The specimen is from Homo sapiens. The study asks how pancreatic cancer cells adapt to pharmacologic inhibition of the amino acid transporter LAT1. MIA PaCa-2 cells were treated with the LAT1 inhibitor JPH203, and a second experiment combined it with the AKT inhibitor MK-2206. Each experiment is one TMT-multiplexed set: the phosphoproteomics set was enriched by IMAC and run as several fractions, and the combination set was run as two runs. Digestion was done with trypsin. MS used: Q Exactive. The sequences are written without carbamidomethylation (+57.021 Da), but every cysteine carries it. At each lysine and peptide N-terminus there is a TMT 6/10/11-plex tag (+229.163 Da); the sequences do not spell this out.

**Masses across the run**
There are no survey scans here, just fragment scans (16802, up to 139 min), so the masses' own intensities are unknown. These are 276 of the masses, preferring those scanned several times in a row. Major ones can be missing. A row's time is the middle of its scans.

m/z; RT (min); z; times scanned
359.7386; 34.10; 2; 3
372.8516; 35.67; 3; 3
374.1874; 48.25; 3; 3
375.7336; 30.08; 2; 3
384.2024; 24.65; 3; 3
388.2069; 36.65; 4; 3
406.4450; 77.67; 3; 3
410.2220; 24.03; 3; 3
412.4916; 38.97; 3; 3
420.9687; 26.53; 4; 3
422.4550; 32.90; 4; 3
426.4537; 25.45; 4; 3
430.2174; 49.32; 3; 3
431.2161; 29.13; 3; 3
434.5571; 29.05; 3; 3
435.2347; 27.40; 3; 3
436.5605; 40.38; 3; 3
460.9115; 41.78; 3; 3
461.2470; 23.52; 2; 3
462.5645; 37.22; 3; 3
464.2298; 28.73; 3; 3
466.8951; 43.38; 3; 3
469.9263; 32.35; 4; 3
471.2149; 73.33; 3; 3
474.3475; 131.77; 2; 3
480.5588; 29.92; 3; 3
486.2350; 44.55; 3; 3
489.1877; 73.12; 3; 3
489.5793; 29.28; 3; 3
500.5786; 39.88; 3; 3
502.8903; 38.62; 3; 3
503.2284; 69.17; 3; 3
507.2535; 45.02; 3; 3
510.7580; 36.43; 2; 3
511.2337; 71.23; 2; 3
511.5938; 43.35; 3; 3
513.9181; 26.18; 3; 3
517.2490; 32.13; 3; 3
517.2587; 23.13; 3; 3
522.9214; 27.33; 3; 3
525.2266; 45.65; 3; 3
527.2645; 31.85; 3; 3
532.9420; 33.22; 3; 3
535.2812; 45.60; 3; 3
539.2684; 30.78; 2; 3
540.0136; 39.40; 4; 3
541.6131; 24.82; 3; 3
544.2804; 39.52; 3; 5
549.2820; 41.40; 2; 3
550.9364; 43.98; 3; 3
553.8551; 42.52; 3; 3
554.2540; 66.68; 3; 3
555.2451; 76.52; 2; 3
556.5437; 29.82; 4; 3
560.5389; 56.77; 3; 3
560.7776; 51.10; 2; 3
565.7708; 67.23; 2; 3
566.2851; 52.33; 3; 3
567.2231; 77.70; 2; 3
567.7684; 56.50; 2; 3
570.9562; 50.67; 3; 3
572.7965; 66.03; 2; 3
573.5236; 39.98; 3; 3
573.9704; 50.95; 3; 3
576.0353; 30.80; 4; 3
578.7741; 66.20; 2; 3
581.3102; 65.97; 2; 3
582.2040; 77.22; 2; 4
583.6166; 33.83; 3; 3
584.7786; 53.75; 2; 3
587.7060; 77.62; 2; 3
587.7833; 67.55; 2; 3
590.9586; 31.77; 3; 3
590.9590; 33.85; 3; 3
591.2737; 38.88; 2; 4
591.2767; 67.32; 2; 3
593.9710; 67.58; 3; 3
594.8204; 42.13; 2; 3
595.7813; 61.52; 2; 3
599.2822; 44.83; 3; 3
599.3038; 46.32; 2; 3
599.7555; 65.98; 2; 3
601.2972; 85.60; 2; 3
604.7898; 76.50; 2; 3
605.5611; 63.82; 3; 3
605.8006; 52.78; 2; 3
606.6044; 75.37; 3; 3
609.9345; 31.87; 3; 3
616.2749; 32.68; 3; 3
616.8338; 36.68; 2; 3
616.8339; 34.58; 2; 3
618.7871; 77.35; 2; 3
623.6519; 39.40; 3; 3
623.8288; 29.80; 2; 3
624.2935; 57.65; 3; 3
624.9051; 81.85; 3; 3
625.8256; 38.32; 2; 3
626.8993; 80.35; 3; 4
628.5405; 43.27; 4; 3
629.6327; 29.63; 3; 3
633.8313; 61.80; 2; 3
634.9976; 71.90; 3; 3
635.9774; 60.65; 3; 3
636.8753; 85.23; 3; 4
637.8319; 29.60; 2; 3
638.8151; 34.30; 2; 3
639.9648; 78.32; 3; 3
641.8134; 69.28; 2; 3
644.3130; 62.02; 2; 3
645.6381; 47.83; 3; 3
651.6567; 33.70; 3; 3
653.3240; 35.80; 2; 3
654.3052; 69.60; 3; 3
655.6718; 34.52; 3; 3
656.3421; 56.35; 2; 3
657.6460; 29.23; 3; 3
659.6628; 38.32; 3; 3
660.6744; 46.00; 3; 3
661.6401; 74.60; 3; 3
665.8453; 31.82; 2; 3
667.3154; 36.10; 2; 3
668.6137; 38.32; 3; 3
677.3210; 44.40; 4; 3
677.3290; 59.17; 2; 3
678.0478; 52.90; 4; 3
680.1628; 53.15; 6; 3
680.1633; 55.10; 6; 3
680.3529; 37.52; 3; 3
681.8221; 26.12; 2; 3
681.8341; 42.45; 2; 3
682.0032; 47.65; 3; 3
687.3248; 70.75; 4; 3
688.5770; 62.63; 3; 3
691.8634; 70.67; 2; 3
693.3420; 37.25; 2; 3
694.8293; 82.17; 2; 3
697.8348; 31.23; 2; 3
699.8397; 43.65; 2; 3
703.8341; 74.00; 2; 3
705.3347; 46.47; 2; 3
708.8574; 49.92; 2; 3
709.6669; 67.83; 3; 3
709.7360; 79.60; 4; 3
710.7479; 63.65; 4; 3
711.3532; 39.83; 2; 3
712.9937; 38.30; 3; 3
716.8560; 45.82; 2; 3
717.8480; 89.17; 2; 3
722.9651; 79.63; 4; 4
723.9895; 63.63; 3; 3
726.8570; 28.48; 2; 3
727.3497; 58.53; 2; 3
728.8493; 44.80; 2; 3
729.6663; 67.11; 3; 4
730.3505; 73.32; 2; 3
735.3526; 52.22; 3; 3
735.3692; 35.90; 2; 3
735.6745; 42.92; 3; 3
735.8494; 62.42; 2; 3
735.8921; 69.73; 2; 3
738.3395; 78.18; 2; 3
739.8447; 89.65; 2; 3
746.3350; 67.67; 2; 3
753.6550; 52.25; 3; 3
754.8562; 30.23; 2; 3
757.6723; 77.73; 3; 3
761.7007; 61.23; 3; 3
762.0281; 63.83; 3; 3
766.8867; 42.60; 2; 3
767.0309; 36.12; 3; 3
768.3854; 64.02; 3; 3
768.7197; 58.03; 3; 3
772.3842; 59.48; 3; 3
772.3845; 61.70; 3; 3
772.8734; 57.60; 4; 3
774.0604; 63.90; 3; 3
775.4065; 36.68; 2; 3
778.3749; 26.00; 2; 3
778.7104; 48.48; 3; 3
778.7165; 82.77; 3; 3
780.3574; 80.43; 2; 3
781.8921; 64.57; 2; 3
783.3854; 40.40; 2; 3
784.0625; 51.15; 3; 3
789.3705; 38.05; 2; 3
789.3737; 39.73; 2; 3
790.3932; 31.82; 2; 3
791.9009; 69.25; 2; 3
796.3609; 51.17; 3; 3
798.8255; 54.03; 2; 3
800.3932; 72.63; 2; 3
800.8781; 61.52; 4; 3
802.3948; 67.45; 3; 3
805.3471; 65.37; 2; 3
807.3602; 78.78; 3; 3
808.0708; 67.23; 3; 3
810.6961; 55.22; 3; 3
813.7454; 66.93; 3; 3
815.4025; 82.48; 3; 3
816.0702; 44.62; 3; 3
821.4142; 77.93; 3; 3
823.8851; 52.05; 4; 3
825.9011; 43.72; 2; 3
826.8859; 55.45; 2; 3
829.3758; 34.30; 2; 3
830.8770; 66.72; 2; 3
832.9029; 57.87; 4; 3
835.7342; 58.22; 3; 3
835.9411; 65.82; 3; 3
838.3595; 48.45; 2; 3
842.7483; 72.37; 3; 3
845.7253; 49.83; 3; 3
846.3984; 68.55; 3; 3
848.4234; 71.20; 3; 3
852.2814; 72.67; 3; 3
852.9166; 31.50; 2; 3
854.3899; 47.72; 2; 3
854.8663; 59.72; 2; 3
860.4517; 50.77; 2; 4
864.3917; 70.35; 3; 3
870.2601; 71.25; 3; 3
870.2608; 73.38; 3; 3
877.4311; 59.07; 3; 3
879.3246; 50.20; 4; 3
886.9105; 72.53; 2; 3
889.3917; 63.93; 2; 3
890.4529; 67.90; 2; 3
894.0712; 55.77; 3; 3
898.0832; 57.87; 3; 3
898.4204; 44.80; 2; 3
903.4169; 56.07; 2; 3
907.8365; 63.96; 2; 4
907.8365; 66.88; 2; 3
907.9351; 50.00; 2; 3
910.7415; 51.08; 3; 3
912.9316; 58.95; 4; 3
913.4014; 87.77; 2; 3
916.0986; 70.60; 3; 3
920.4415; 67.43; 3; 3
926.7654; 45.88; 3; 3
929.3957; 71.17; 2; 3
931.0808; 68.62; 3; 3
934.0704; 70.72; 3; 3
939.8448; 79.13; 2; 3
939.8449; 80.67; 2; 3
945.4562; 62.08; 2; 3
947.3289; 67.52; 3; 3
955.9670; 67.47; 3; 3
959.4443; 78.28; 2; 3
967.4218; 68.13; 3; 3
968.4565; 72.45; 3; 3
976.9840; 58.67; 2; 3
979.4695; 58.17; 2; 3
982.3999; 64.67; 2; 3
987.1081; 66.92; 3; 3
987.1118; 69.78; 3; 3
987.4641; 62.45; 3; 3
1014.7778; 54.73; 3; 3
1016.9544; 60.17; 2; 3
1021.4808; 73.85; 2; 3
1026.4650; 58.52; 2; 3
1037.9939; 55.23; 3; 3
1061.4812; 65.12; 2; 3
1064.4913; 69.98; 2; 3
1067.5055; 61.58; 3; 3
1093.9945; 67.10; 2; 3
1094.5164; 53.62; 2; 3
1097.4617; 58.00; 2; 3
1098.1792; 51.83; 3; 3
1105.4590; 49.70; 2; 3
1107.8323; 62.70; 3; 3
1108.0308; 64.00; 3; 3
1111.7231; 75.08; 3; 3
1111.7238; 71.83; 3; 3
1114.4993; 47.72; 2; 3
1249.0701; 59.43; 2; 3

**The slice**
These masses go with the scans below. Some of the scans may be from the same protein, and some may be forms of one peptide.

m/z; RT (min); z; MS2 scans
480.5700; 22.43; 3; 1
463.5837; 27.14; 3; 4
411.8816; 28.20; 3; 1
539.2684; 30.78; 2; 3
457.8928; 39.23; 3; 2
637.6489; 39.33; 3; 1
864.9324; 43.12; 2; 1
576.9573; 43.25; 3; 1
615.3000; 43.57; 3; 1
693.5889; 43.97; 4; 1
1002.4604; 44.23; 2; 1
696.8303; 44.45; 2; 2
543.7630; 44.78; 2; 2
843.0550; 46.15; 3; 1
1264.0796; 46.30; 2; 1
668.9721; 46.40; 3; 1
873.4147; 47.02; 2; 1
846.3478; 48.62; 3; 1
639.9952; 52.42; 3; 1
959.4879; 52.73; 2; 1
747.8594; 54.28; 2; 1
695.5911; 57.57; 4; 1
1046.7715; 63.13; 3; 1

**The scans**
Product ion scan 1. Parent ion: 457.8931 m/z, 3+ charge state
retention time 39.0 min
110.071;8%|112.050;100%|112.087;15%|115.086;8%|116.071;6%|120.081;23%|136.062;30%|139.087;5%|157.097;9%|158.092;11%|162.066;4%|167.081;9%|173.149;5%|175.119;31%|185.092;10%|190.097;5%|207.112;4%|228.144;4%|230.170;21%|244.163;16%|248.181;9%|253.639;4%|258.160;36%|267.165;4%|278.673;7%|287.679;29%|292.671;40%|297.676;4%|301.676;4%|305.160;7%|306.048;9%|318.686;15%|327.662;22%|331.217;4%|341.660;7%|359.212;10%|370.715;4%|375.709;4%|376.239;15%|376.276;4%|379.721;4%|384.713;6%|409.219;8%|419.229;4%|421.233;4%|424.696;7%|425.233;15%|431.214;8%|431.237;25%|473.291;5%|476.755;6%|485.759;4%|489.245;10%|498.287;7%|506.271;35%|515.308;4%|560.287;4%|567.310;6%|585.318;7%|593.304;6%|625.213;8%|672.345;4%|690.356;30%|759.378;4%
Shortlist: {"ERS(+79.97)PSPSFR": 0.99}
Peak annotations:
175.12 → y(1)
409.22 → y(3)
506.27 → y(4)
253.64 → y(4)++
593.30 → y(5)
690.36 → y(6)
359.21 → b(1)
258.16 → b(2)++
341.66 → b(3)++
158.09 → y(1)-NH3
305.16 → y(2)-NH3
489.25 → y(4)-NH3
672.35 → y(6)-H2O
759.38 → y(7)-H3PO4
498.29 → b(2)-NH3
292.67 → b(3)-H3PO4++
384.71 → b(5)-H3PO4++
424.70 → b(5)-H2O++
476.76 → b(7)-H3PO4++
331.22 → a(1)
425.23 → precursor-H3PO4+++
157.10 → internal PS-CO
167.08 → internal PS-H2O
185.09 → internal PS
112.09 → R-NH3 immonium
120.08 → F immonium
230.17 → intact tag

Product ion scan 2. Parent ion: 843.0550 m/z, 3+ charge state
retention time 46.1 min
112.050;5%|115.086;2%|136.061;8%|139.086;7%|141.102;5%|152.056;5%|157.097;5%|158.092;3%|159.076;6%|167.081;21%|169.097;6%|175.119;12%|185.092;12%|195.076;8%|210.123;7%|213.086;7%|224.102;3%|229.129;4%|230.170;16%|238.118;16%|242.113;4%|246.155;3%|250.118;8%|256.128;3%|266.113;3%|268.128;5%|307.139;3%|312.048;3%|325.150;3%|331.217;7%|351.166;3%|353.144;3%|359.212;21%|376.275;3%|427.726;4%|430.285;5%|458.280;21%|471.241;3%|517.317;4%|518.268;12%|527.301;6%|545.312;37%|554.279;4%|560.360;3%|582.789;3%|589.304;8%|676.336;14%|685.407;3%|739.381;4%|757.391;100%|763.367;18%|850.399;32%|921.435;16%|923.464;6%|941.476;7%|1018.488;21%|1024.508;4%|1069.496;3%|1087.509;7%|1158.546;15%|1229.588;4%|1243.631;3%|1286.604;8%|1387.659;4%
Shortlist: {"EVSPDPSTTGAAS(+79.97)PASSSAGGSAAR": 0.99}
Peak annotations:
175.12 → y(1)
246.16 → y(2)
518.27 → y(6)
589.30 → y(7)
676.34 → y(8)
763.37 → y(9)
850.40 → y(10)
921.44 → y(11)
1018.49 → y(12)
359.21 → b(1)
458.28 → b(2)
545.31 → b(3)
757.39 → b(5)
941.48 → b(7)
158.09 → y(1)-NH3
229.13 → y(2)-NH3
1087.51 → y(13)-H3PO4
1158.55 → y(14)-H3PO4
1229.59 → y(15)-H3PO4
1286.60 → y(16)-H3PO4
1387.66 → y(17)-H3PO4
527.30 → b(3)-H2O
739.38 → b(5)-H2O
923.46 → b(7)-H2O
1024.51 → b(8)-H2O
331.22 → a(1)
430.29 → a(2)
517.32 → a(3)
141.10 → internal PA-CO
157.10 → internal SP-CO
159.08 → internal TG
167.08 → internal SP-H2O
169.10 → internal PA
185.09 → internal SP
213.09 → internal PD
238.12 → internal PAS-H2O
256.13 → internal PAS
230.17 → intact tag

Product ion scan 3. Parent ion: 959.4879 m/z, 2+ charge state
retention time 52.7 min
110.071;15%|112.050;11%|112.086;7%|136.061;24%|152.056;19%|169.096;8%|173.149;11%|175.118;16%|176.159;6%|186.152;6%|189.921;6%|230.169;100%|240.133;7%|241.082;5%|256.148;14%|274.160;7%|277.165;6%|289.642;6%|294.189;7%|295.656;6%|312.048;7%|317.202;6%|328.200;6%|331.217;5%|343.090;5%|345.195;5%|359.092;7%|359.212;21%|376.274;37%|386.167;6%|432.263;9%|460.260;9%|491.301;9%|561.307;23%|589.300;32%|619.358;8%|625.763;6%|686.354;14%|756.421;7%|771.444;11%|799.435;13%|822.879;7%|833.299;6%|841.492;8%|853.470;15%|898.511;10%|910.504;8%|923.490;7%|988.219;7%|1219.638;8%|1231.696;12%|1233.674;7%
Shortlist: {"ETEPLVS(+79.97)PHQDK": 0.99}
Peak annotations:
376.27 → y(1)
491.30 → y(2)
619.36 → y(3)
756.42 → y(4)
853.47 → y(5)
359.21 → b(1)
460.26 → b(2)
589.30 → b(3)
686.35 → b(4)
799.44 → b(5)
898.51 → b(6)
1231.70 → y(9)-H3PO4
331.22 → a(1)
432.26 → a(2)
561.31 → a(3)
771.44 → a(5)
910.50 → precursor-H3PO4++
110.07 → H immonium
230.17 → intact tag

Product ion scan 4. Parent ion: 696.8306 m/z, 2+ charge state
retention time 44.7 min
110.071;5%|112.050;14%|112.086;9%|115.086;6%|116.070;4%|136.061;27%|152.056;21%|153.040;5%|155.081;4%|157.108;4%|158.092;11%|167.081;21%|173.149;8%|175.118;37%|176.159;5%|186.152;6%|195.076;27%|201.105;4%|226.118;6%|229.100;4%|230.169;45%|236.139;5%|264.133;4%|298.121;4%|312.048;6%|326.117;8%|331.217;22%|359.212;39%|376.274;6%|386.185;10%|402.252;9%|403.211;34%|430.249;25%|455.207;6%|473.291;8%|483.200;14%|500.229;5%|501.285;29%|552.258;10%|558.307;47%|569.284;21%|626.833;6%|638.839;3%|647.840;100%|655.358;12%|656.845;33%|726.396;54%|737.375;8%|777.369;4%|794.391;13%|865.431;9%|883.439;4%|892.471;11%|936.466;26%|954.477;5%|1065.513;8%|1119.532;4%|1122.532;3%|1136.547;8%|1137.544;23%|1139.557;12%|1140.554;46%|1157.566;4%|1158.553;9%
Shortlist: {"EAAGPAPS(+79.97)PMR": 0.99}
Peak annotations:
175.12 → y(1)
403.21 → y(3)
359.21 → b(1)
430.25 → b(2)
501.29 → b(3)
558.31 → b(4)
655.36 → b(5)
726.40 → b(6)
157.11 → y(1)-H2O
158.09 → y(1)-NH3
386.19 → y(3)-NH3
569.28 → y(5)-H3PO4
737.38 → y(7)-H3PO4
794.39 → y(8)-H3PO4
865.43 → y(9)-H3PO4
936.47 → y(10)-H3PO4
892.47 → b(8)-H3PO4
331.22 → a(1)
402.25 → a(2)
473.29 → a(3)
647.84 → precursor-H3PO4++
155.08 → internal GP
201.11 → internal PM-CO
226.12 → internal AGP
229.10 → internal PM
112.09 → R-NH3 immonium
230.17 → intact tag

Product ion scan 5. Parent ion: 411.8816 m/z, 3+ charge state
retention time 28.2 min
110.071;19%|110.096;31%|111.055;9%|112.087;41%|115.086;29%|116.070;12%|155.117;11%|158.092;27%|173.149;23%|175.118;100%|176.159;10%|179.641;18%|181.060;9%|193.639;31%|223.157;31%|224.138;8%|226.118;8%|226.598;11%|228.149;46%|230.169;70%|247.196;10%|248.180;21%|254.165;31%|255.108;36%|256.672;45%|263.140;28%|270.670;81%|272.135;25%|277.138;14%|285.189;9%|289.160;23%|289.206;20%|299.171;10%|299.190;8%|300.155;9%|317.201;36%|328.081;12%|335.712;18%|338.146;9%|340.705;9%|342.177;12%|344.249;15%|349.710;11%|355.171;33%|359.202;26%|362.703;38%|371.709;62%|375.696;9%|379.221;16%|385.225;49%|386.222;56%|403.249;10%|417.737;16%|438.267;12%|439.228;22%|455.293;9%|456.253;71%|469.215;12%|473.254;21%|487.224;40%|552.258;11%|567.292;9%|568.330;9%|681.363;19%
Shortlist: {"RS(+79.97)PQPPSR": 0.99}
Peak annotations:
175.12 → y(1)
359.20 → y(3)
456.25 → y(4)
681.36 → y(6)
193.64 → b(1)++
277.14 → b(2)++
158.09 → y(1)-NH3
342.18 → y(3)-NH3
439.23 → y(4)-NH3
567.29 → y(5)-NH3
375.70 → y(7)-H3PO4++
455.29 → b(2)-H3PO4
228.15 → b(2)-H3PO4++
340.71 → b(4)-H3PO4++
379.22 → precursor-H3PO4+++
112.09 → R-NH3 immonium
230.17 → intact tag

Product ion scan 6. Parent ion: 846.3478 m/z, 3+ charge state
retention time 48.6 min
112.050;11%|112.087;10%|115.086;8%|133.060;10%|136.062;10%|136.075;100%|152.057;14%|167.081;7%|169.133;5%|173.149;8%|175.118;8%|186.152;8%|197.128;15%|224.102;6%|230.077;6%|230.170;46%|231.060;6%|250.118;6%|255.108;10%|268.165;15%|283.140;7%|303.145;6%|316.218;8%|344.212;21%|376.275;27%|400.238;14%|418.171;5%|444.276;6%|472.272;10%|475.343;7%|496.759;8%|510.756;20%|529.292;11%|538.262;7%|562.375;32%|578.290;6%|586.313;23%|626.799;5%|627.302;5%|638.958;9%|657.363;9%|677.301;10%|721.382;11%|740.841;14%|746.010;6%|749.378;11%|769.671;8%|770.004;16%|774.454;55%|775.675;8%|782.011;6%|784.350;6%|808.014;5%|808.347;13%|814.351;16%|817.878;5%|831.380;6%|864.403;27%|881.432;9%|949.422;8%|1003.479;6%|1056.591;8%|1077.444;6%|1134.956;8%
Shortlist: {"NQGGYDRYS(+79.97)GGNYRDNYDN": 0.85, "NQGGYDRYSGGNYRDNY(+79.97)DN": 0.05}
Peak annotations for the first candidate:
133.06 → y(1)
344.21 → b(1)
472.27 → b(2)
529.29 → b(3)
586.31 → b(4)
749.38 → b(5)
864.40 → b(6)
510.76 → b(7)++
230.08 → y(2)-H2O
231.06 → y(2)-NH3
1003.48 → b(7)-NH3
626.80 → b(9)-H3PO4++
740.84 → b(12)-H3PO4++
316.22 → a(1)
444.28 → a(2)
721.38 → a(5)
112.09 → R-NH3 immonium
136.08 → Y immonium
230.17 → intact tag
627.30 → b(9)-H3PO4++ 13C

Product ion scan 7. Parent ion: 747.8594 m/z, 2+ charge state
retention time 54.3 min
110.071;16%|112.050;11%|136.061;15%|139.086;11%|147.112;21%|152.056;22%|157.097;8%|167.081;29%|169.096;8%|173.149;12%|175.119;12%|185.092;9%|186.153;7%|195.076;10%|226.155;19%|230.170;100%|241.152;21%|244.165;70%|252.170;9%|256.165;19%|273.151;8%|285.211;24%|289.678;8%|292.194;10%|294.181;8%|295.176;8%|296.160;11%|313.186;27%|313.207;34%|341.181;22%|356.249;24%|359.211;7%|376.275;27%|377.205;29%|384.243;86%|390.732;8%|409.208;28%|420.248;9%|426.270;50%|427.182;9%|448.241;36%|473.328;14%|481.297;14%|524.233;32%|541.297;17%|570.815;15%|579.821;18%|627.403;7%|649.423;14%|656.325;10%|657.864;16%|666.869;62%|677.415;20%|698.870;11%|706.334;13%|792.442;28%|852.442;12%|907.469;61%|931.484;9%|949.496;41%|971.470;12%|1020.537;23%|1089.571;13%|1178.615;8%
Shortlist: no confident match

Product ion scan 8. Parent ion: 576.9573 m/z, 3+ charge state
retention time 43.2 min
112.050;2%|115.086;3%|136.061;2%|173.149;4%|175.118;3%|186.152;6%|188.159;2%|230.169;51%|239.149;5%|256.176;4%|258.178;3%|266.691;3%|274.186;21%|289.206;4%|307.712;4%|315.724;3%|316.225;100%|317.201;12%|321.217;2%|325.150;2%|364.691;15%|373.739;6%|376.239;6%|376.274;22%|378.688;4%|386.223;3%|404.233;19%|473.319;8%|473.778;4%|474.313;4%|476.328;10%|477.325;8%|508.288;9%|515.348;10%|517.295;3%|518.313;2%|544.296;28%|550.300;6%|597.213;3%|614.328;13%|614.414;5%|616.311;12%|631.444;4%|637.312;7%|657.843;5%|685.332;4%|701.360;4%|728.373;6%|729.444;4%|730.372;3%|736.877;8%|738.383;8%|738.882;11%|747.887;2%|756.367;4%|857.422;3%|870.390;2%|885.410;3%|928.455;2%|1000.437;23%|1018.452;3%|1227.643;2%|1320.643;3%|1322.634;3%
Shortlist: {"SSPDS(+79.97)AEDVRK": 0.99}
Peak annotations:
376.27 → y(1)
266.69 → y(2)++
631.44 → y(3)
316.23 → y(3)++
373.74 → y(4)++
473.78 → y(6)++
317.20 → b(1)
404.23 → b(2)
616.31 → b(4)
515.35 → y(2)-NH3
258.18 → y(2)-NH3++
614.41 → y(3)-NH3
307.71 → y(3)-NH3++
729.44 → y(4)-NH3
508.29 → y(7)-H3PO4++
1227.64 → y(9)-H3PO4
614.33 → y(9)-H3PO4++
657.84 → y(10)-H3PO4++
386.22 → b(2)-H2O
685.33 → b(5)-H3PO4
756.37 → b(6)-H3PO4
885.41 → b(7)-H3PO4
1000.44 → b(8)-H3PO4
289.21 → a(1)
376.24 → a(2)
544.30 → precursor-H3PO4+++
256.18 → internal VR
230.17 → intact tag

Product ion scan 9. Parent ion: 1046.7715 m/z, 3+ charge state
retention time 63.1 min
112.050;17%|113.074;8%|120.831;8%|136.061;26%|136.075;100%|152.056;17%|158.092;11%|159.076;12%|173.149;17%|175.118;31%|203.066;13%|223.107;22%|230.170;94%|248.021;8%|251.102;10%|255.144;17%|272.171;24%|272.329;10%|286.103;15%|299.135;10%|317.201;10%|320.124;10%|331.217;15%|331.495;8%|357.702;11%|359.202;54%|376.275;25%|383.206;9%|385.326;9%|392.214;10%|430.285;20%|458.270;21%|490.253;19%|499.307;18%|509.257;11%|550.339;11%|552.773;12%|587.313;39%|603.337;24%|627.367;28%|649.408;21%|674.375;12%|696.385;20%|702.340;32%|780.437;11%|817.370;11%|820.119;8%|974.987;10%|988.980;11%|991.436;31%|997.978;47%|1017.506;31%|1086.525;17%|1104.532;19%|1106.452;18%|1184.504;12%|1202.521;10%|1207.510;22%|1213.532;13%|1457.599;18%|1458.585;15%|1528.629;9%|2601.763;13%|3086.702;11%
Shortlist: {"SIS(+79.97)QSSTDSYSSAASYTDSSDDEVSPR": 0.85, "SISQS(+79.97)STDSYSSAASYTDSSDDEVSPR": 0.10}
Peak annotations for the first candidate:
175.12 → y(1)
272.17 → y(2)
359.20 → y(3)
458.27 → y(4)
587.31 → y(5)
702.34 → y(6)
817.37 → y(7)
991.44 → y(9)
1106.45 → y(10)
1207.51 → y(11)
1457.60 → y(13)
1528.63 → y(14)
317.20 → b(1)
430.29 → b(2)
1202.52 → b(9)
158.09 → y(1)-NH3
255.14 → y(2)-NH3
499.31 → b(3)-H3PO4
627.37 → b(4)-H3PO4
1017.51 → b(8)-H3PO4
1104.53 → b(9)-H3PO4
1184.50 → b(9)-H2O
159.08 → internal SA
203.07 → internal DS
223.11 → internal SY-CO
251.10 → internal SY
136.08 → Y immonium
230.17 → intact tag

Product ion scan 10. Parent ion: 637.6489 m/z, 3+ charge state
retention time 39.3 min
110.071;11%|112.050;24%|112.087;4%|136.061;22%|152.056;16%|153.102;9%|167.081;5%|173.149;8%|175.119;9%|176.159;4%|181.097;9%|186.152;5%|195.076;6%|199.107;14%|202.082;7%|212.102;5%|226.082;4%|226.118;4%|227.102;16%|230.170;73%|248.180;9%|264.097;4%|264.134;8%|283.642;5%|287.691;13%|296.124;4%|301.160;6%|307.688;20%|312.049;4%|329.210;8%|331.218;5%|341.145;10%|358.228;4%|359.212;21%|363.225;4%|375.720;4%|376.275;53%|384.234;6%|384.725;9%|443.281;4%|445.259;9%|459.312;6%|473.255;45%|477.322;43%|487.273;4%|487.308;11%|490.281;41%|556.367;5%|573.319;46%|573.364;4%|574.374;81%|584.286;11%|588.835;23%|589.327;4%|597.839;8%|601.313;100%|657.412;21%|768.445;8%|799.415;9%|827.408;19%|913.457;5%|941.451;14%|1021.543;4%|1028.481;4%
Shortlist: {"ENQPENSQT(+79.97)PTK": 0.99}
Peak annotations:
376.28 → y(1)
477.32 → y(2)
574.37 → y(3)
287.69 → y(3)++
359.21 → b(1)
473.26 → b(2)
601.31 → b(3)
827.41 → b(5)
941.45 → b(6)
1028.48 → b(7)
459.31 → y(2)-H2O
556.37 → y(3)-H2O
657.41 → y(4)-H3PO4
329.21 → y(4)-H3PO4++
584.29 → b(3)-NH3
331.22 → a(1)
445.26 → a(2)
573.32 → a(3)
799.42 → a(5)
913.46 → a(6)
181.10 → internal PT-H2O
199.11 → internal PT
202.08 → internal NS
226.12 → internal QP
227.10 → internal PE
341.15 → internal PEN
230.17 → intact tag

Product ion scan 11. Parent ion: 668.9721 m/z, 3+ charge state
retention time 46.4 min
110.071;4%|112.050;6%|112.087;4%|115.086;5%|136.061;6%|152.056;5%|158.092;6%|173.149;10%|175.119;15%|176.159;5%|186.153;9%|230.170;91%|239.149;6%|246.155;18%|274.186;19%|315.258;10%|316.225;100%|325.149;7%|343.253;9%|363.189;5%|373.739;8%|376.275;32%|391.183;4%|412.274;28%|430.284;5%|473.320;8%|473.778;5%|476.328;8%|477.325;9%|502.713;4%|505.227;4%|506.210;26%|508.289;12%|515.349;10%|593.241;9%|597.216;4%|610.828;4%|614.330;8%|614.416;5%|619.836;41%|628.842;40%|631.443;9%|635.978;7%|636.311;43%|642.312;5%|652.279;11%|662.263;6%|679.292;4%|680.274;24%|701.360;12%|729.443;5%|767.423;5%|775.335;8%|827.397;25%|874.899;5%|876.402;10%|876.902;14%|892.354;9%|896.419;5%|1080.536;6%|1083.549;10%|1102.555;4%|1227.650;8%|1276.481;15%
Shortlist: {"CDSSPDS(+79.97)AEDVRK selected as M+1": 0.55}
Peak annotations:
376.28 → y(1)
631.44 → y(3)
316.23 → y(3)++
373.74 → y(4)++
473.78 → y(6)++
505.23 → b(2)
679.29 → b(4)
515.35 → y(2)-NH3
614.42 → y(3)-NH3
729.44 → y(4)-NH3
508.29 → y(7)-H3PO4++
1227.65 → y(9)-H3PO4
614.33 → y(9)-H3PO4++
701.36 → y(11)-H3PO4++
635.98 → precursor-H3PO4+++
112.09 → R-NH3 immonium
230.17 → intact tag
636.31 → precursor-H3PO4+++ 13C

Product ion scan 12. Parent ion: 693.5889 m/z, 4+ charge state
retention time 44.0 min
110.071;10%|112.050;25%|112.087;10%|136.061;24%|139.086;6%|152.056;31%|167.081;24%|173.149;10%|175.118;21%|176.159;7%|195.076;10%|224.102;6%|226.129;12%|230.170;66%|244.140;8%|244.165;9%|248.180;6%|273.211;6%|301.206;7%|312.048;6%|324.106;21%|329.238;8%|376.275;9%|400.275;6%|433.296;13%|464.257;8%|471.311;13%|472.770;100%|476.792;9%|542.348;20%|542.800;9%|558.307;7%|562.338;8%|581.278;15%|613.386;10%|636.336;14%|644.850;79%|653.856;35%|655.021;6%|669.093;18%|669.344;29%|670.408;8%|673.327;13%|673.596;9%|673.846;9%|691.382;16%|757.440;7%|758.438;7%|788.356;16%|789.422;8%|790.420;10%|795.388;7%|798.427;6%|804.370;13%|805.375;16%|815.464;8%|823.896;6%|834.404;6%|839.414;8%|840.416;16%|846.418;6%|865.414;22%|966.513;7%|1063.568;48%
Shortlist: {"AGAEDDEEKGEGT(+79.97)PREEGK": 0.99}
Peak annotations:
376.28 → y(1)
433.30 → y(2)
562.34 → y(3)
691.38 → y(4)
472.77 → y(6)++
805.38 → y(17)+++
301.21 → b(1)
558.31 → b(4)
673.33 → b(5)
788.36 → b(6)
795.39 → b(11)++
823.90 → b(12)++
464.26 → y(6)-NH3++
542.80 → y(8)-H3PO4++
865.41 → b(13)-H3PO4++
273.21 → a(1)
669.09 → precursor-H3PO4++++
112.09 → R-NH3 immonium
230.17 → intact tag
669.34 → precursor-H3PO4++++ 13C

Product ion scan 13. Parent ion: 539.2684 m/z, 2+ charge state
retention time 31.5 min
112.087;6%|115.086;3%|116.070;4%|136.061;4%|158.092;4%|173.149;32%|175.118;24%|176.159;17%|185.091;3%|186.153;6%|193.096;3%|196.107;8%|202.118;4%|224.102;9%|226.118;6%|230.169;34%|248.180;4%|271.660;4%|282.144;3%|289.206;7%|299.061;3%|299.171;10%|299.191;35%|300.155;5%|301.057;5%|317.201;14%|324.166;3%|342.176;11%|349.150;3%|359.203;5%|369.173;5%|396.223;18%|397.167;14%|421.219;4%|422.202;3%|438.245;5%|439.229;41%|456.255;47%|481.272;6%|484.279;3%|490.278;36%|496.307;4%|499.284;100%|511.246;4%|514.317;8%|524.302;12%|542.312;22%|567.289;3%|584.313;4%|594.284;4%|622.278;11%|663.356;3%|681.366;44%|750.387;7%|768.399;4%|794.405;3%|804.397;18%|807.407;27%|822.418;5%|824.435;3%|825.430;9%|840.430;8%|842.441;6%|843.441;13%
Against scan 5, this peptide measures about 156.10 Da lighter. The peaks in common include that scan's y(1), y(3), y(4) and y(6).
Shortlist: {"S(+79.97)PQPPSR": 0.99}
Peak annotations:
175.12 → y(1)
359.20 → y(3)
456.26 → y(4)
584.31 → y(5)
681.37 → y(6)
397.17 → b(1)
622.28 → b(3)
158.09 → y(1)-NH3
342.18 → y(3)-NH3
438.25 → y(4)-H2O
439.23 → y(4)-NH3
567.29 → y(5)-NH3
663.36 → y(6)-H2O
524.30 → b(3)-H3PO4
369.17 → a(1)
594.28 → a(3)
490.28 → precursor-H3PO4++
282.14 → internal PPS
112.09 → R-NH3 immonium
230.17 → intact tag

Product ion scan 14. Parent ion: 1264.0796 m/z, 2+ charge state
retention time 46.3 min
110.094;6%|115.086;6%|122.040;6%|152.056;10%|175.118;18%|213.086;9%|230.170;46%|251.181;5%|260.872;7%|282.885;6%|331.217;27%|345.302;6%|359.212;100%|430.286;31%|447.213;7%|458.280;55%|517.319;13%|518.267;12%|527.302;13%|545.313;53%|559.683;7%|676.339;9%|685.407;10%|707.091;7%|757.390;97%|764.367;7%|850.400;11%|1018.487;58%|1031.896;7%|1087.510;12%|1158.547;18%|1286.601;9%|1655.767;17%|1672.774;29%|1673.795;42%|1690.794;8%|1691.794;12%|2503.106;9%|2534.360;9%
The same neutral mass as scan 2, at another charge and at about the same time. The peaks in common include scan 2's b(2), b(3), b(5), y(1), y(6), y(8), y(10) and y(12).
Shortlist: {"EVSPDPSTTGAAS(+79.97)PASSSAGGSAAR": 0.98}
Peak annotations:
175.12 → y(1)
518.27 → y(6)
676.34 → y(8)
850.40 → y(10)
1018.49 → y(12)
359.21 → b(1)
458.28 → b(2)
545.31 → b(3)
757.39 → b(5)
1087.51 → y(13)-H3PO4
1158.55 → y(14)-H3PO4
1286.60 → y(16)-H3PO4
1672.77 → y(20)-H3PO4
527.30 → b(3)-H2O
331.22 → a(1)
430.29 → a(2)
517.32 → a(3)
213.09 → internal PD
230.17 → intact tag

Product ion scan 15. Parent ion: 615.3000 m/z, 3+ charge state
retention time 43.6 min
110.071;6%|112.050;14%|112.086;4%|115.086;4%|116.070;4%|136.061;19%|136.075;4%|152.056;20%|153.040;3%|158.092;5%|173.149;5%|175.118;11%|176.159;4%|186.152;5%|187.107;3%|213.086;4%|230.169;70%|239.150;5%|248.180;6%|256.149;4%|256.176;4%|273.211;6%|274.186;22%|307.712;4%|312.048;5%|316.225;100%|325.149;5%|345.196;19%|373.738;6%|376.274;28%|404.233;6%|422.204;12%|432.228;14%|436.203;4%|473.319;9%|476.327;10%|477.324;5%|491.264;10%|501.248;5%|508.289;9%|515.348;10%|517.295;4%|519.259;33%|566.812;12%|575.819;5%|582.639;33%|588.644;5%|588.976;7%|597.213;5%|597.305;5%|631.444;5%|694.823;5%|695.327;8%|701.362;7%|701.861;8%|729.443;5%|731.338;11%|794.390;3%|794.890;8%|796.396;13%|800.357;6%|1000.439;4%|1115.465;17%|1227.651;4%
Relative to scan 8, this peptide measures about 115.03 Da heavier. The peaks in common include scan 8's y(1), y(3), y(3)++ and y(4)++. Shifted by that mass: scan 8's b(1) to 432.23 (b(2) here), b(2) to 519.26 (b(3) here), b(4) to 731.34 (b(5) here).
Shortlist: {"DSSPDS(+79.97)AEDVRK": 0.99}
Peak annotations:
376.27 → y(1)
631.44 → y(3)
316.23 → y(3)++
373.74 → y(4)++
345.20 → b(1)
432.23 → b(2)
519.26 → b(3)
731.34 → b(5)
515.35 → y(2)-NH3
307.71 → y(3)-NH3++
729.44 → y(4)-NH3
508.29 → y(7)-H3PO4++
1227.65 → y(9)-H3PO4
701.36 → y(11)-H3PO4++
501.25 → b(3)-H2O
800.36 → b(6)-H3PO4
1000.44 → b(8)-H3PO4
1115.47 → b(9)-H3PO4
404.23 → a(2)
491.26 → a(3)
582.64 → precursor-H3PO4+++
213.09 → internal PD
256.18 → internal VR
112.09 → R-NH3 immonium
230.17 → intact tag
701.86 → y(11)-H3PO4++ 13C

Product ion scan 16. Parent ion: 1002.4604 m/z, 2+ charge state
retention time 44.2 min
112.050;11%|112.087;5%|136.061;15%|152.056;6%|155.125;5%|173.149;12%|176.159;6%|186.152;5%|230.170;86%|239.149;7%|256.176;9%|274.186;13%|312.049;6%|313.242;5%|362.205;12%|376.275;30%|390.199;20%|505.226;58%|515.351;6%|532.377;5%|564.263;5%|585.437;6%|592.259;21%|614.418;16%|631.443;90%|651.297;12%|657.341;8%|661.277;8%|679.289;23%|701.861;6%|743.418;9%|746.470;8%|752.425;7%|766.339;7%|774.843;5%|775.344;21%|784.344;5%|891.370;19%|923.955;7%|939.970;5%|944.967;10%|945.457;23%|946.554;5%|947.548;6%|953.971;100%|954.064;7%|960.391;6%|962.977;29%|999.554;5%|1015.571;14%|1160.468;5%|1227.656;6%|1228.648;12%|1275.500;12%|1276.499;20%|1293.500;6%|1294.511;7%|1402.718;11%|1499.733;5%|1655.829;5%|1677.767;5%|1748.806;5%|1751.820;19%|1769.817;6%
Compared with scan 15, the neutral mass is about 160.03 Da heavier. The peaks in common include that scan's y(1) and y(3). Moved by the same mass: scan 15's b(1) to 505.23 (b(2) here), b(2) to 592.26 (b(3) here), b(3) to 679.29 (b(4) here), b(5) to 891.37 (b(6) here).
Shortlist: {"CDSSPDS(+79.97)AEDVRK": 0.99}
Peak annotations:
376.28 → y(1)
532.38 → y(2)
631.44 → y(3)
746.47 → y(4)
946.55 → y(6)
390.20 → b(1)
505.23 → b(2)
592.26 → b(3)
679.29 → b(4)
891.37 → b(6)
515.35 → y(2)-NH3
614.42 → y(3)-NH3
1015.57 → y(7)-H3PO4
1227.66 → y(9)-H3PO4
661.28 → b(4)-H2O
960.39 → b(7)-H3PO4
1160.47 → b(9)-H3PO4
1275.50 → b(10)-H3PO4
362.21 → a(1)
564.26 → a(3)
651.30 → a(4)
112.09 → R-NH3 immonium
230.17 → intact tag

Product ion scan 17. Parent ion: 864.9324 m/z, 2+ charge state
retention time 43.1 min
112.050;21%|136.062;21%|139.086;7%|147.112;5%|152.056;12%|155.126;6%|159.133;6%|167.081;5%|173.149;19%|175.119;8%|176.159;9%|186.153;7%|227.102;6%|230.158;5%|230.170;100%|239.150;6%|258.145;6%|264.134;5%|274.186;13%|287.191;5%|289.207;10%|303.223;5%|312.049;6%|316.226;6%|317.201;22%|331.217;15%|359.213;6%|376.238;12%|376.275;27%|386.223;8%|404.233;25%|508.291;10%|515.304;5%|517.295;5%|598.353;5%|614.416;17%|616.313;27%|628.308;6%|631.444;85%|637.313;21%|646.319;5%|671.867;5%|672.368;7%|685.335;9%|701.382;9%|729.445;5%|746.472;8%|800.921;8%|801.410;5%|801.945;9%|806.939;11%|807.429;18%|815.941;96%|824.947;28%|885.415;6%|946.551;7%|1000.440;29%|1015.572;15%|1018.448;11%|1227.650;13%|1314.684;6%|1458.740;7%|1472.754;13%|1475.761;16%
The same neutral mass as scan 8, in a different charge state and at about the same time. The peaks in common include that scan's b(1), b(2), b(4), y(1) and y(3).
Shortlist: {"SSPDS(+79.97)AEDVRK": 0.99}
Peak annotations:
376.28 → y(1)
631.44 → y(3)
746.47 → y(4)
946.55 → y(6)
317.20 → b(1)
404.23 → b(2)
616.31 → b(4)
614.42 → y(3)-NH3
729.45 → y(4)-NH3
1015.57 → y(7)-H3PO4
508.29 → y(7)-H3PO4++
1227.65 → y(9)-H3PO4
1314.68 → y(10)-H3PO4
386.22 → b(2)-H2O
685.34 → b(5)-H3PO4
885.42 → b(7)-H3PO4
1000.44 → b(8)-H3PO4
628.31 → b(10)-H3PO4++
289.21 → a(1)
376.24 → a(2)
815.94 → precursor-H3PO4++
230.17 → intact tag

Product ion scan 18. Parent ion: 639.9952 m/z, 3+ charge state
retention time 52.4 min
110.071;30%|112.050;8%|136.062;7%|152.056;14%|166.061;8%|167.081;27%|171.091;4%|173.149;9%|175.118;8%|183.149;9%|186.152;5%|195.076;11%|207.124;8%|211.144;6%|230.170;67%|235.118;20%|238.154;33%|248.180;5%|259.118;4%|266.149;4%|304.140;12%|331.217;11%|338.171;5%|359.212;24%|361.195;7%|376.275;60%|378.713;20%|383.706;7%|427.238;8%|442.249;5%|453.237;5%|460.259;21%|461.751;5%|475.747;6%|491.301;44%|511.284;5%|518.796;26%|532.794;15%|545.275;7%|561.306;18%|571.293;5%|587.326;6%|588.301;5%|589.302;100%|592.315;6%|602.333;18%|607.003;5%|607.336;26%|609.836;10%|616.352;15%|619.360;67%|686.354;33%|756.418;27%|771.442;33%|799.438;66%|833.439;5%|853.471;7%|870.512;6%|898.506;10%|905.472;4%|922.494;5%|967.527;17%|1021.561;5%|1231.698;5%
Same neutral mass as scan 3, at another charge and at about the same time. Shared peaks include that scan's b(4), b(5), b(6), y(1), y(2), y(3), y(4) and y(5).
Shortlist: {"ETEPLVS(+79.97)PHQDK": 0.99}
Peak annotations:
376.28 → y(1)
491.30 → y(2)
619.36 → y(3)
756.42 → y(4)
378.71 → y(4)++
853.47 → y(5)
427.24 → y(5)++
359.21 → b(1)
460.26 → b(2)
589.30 → b(3)
686.35 → b(4)
799.44 → b(5)
898.51 → b(6)
602.33 → y(3)-NH3
922.49 → y(6)-H3PO4
461.75 → y(6)-H3PO4++
1021.56 → y(7)-H3PO4
511.28 → y(7)-H3PO4++
1231.70 → y(9)-H3PO4
616.35 → y(9)-H3PO4++
442.25 → b(2)-H2O
571.29 → b(3)-H2O
967.53 → b(7)-H3PO4
331.22 → a(1)
561.31 → a(3)
771.44 → a(5)
870.51 → a(6)
607.34 → precursor-H3PO4+++
183.15 → internal PL-CO
207.12 → internal PH-CO
211.14 → internal PL
235.12 → internal PH
110.07 → H immonium
230.17 → intact tag

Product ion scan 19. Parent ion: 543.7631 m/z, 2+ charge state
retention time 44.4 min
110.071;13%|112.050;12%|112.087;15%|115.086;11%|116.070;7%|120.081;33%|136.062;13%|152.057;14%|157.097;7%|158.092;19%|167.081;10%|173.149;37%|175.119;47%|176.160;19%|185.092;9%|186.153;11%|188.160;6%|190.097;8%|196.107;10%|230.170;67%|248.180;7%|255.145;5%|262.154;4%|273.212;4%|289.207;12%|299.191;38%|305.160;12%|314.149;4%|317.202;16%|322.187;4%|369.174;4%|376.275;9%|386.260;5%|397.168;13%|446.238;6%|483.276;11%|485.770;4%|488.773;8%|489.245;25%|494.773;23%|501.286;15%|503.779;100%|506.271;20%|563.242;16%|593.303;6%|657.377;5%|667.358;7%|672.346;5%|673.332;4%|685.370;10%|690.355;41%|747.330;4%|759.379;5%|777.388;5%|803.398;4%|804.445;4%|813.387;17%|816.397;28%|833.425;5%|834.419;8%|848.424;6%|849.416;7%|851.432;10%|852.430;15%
Against scan 1, the neutral mass is about 285.15 Da lighter. The peaks in common include that scan's y(1), y(4), y(5) and y(6).
Shortlist: {"S(+79.97)PSPSFR": 0.99}
Peak annotations:
175.12 → y(1)
322.19 → y(2)
506.27 → y(4)
593.30 → y(5)
690.36 → y(6)
397.17 → b(1)
158.09 → y(1)-NH3
305.16 → y(2)-NH3
489.25 → y(4)-NH3
672.35 → y(6)-H2O
673.33 → y(6)-NH3
483.28 → b(3)-H3PO4
563.24 → b(3)-H2O
667.36 → b(5)-H3PO4
747.33 → b(5)-H2O
369.17 → a(1)
494.77 → precursor-H3PO4++
112.09 → R-NH3 immonium
120.08 → F immonium
230.17 → intact tag

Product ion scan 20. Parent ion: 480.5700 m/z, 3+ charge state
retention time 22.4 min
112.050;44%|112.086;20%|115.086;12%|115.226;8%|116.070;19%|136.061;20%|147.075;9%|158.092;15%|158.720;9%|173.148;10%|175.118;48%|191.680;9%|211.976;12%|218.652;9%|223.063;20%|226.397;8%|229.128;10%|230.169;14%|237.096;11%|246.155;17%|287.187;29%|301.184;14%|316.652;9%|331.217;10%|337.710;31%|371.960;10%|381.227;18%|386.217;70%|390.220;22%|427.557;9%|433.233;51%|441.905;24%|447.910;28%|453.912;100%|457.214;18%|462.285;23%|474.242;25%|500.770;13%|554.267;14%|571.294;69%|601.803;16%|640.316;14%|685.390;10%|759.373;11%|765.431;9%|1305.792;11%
Shortlist: {"TNRTS(+79.97)PNNAR": 0.95}
Peak annotations:
175.12 → y(1)
246.16 → y(2)
474.24 → y(4)
571.29 → y(5)
331.22 → b(1)
301.18 → b(3)++
158.09 → y(1)-NH3
229.13 → y(2)-NH3
457.21 → y(4)-NH3
554.27 → y(5)-NH3
640.32 → y(6)-H3PO4
386.22 → b(5)-H3PO4++
447.91 → precursor-H3PO4+++
112.09 → R-NH3 immonium
230.17 → intact tag

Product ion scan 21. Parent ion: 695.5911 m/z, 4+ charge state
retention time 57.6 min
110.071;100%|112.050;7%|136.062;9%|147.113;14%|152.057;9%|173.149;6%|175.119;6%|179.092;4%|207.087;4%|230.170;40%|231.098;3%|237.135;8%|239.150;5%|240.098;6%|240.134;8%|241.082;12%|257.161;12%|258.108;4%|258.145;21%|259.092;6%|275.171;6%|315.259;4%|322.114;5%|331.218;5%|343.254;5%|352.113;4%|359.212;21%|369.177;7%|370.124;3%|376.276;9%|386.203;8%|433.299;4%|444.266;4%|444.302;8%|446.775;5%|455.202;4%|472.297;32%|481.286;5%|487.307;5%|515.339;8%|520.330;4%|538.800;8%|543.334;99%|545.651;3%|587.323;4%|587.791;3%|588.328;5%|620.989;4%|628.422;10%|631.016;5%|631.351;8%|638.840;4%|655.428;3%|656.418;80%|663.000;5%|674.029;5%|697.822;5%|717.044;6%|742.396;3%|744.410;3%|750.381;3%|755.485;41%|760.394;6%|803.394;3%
Shortlist: no peptide assigned

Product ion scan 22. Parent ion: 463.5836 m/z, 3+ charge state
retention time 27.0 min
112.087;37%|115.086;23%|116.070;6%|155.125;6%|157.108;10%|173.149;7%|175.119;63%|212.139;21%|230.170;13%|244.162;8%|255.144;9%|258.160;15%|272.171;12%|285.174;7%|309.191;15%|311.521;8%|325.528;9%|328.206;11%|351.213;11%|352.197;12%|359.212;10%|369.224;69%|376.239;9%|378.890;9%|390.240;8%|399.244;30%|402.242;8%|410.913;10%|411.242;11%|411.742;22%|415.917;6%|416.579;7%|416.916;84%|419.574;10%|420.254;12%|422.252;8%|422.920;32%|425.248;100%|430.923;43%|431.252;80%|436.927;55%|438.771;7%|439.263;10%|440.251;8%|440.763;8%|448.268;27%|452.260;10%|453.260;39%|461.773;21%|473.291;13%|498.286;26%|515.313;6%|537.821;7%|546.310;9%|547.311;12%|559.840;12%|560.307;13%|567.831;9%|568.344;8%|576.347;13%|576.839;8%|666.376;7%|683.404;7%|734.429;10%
Shortlist: {"ERPART(+79.97)PPR": 0.99}
Peak annotations:
175.12 → y(1)
272.17 → y(2)
369.22 → y(3)
359.21 → b(1)
515.31 → b(2)
258.16 → b(2)++
683.40 → b(4)
420.25 → b(5)++
157.11 → y(1)-H2O
255.14 → y(2)-NH3
351.21 → y(3)-H2O
352.20 → y(3)-NH3
452.26 → y(4)-H3PO4
498.29 → b(2)-NH3
666.38 → b(4)-NH3
411.74 → b(5)-NH3++
461.77 → b(6)-H3PO4++
430.92 → precursor-H3PO4+++
112.09 → R-NH3 immonium
230.17 → intact tag

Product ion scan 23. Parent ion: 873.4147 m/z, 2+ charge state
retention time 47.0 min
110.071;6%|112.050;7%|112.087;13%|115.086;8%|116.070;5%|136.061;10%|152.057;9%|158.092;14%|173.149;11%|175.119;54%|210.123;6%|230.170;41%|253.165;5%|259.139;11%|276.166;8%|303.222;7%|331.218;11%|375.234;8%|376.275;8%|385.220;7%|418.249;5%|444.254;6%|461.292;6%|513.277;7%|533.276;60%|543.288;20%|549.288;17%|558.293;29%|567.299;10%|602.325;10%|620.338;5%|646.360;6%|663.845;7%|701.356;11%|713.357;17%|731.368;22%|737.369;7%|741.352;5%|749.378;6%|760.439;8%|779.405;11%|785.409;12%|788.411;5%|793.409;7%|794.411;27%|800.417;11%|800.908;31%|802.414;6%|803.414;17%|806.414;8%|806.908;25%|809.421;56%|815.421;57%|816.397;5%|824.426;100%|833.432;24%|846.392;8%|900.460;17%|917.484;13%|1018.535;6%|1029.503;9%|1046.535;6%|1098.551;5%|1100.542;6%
Shortlist: {"TSDLRDEASS(+79.97)VTR": 0.90, "TSDLRDEAS(+79.97)SVTR": 0.10}
Peak annotations for the first candidate:
175.12 → y(1)
276.17 → y(2)
375.23 → y(3)
331.22 → b(1)
418.25 → b(2)
533.28 → b(3)
646.36 → b(4)
917.48 → b(6)
1046.54 → b(7)
158.09 → y(1)-NH3
259.14 → y(2)-NH3
444.25 → y(4)-H3PO4
602.33 → y(6)-H3PO4
731.37 → y(7)-H3PO4
846.39 → y(8)-H3PO4
558.29 → y(10)-H3PO4++
900.46 → b(6)-NH3
1029.50 → b(7)-NH3
1100.54 → b(8)-NH3
737.37 → b(12)-H3PO4++
303.22 → a(1)
1018.54 → a(7)
824.43 → precursor-H3PO4++
385.22 → internal DLR
112.09 → R-NH3 immonium
230.17 → intact tag

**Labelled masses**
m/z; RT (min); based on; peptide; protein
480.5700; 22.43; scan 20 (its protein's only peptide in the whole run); TNRTS(+79.97)PNNAR; CDYL (rests on one peptide)
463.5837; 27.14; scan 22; ERPART(+79.97)PPR; ZC3H18
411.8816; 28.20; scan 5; RS(+79.97)PQPPSR; ZC3H18
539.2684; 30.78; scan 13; S(+79.97)PQPPSR; ZC3H18
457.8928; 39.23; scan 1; ERS(+79.97)PSPSFR; PCYT1A
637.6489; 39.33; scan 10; ENQPENSQT(+79.97)PTK; CDC20
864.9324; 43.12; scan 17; SSPDS(+79.97)AEDVRK; AHSG of Bos taurus, a contaminant
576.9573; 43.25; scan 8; SSPDS(+79.97)AEDVRK; AHSG of Bos taurus, a contaminant
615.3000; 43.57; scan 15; DSSPDS(+79.97)AEDVRK; AHSG of Bos taurus, a contaminant
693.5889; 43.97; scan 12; AGAEDDEEKGEGT(+79.97)PREEGK; ZC3H18
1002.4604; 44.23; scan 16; CDSSPDS(+79.97)AEDVRK; AHSG of Bos taurus, a contaminant
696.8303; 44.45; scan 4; EAAGPAPS(+79.97)PMR; CDC20
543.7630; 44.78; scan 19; S(+79.97)PSPSFR; PCYT1A
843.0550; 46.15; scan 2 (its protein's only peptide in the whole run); EVSPDPSTTGAAS(+79.97)PASSSAGGSAAR; GATA2 (rests on one peptide)
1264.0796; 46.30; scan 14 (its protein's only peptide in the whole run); EVSPDPSTTGAAS(+79.97)PASSSAGGSAAR; GATA2 (rests on one peptide)
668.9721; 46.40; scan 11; CDSSPDS(+79.97)AEDVRK selected as M+1 (uncertain); AHSG of Bos taurus, a contaminant, if the peptide is right
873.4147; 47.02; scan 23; TSDLRDEASS(+79.97)VTR (site uncertain); ZC3H18
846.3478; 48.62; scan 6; NQGGYDRYS(+79.97)GGNYRDNYDN (site uncertain); RBM3
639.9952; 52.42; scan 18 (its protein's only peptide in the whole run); ETEPLVS(+79.97)PHQDK; SETD2 (rests on one peptide)
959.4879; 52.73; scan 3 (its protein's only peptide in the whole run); ETEPLVS(+79.97)PHQDK; SETD2 (rests on one peptide)
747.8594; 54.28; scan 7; unknown; -
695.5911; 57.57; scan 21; unknown; -
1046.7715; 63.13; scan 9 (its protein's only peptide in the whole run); SIS(+79.97)QSSTDSYSSAASYTDSSDDEVSPR (site uncertain); AHCYL1 (rests on one peptide)

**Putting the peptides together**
- Scans 1 and 19: 2 peptides of Choline-phosphate cytidylyltransferase A (PCYT1A, P49585). These scans cover residues 327-335 of its 367 residues.
- Scans 4 and 10: 2 peptides of Cell division cycle protein 20 homolog (CDC20, Q12834). These scans cover residues 34-44 and 98-109 of its 499 residues.
- Scans 5, 12, 13, 22 and 23: 5 peptides of Zinc finger CCCH domain-containing protein 18 (ZC3H18, Q86VM9). These scans cover residues 109-121, 150-168, 486-493 and 672-680 of its 953 residues.
- Scans 8, 15, 16 and 17: 3 peptides of Alpha-2-HS-glycoprotein (AHSG, P12763, Bos taurus), a common contaminant. These scans cover residues 132-144 of its 359 residues. Scan 11 may belong here too.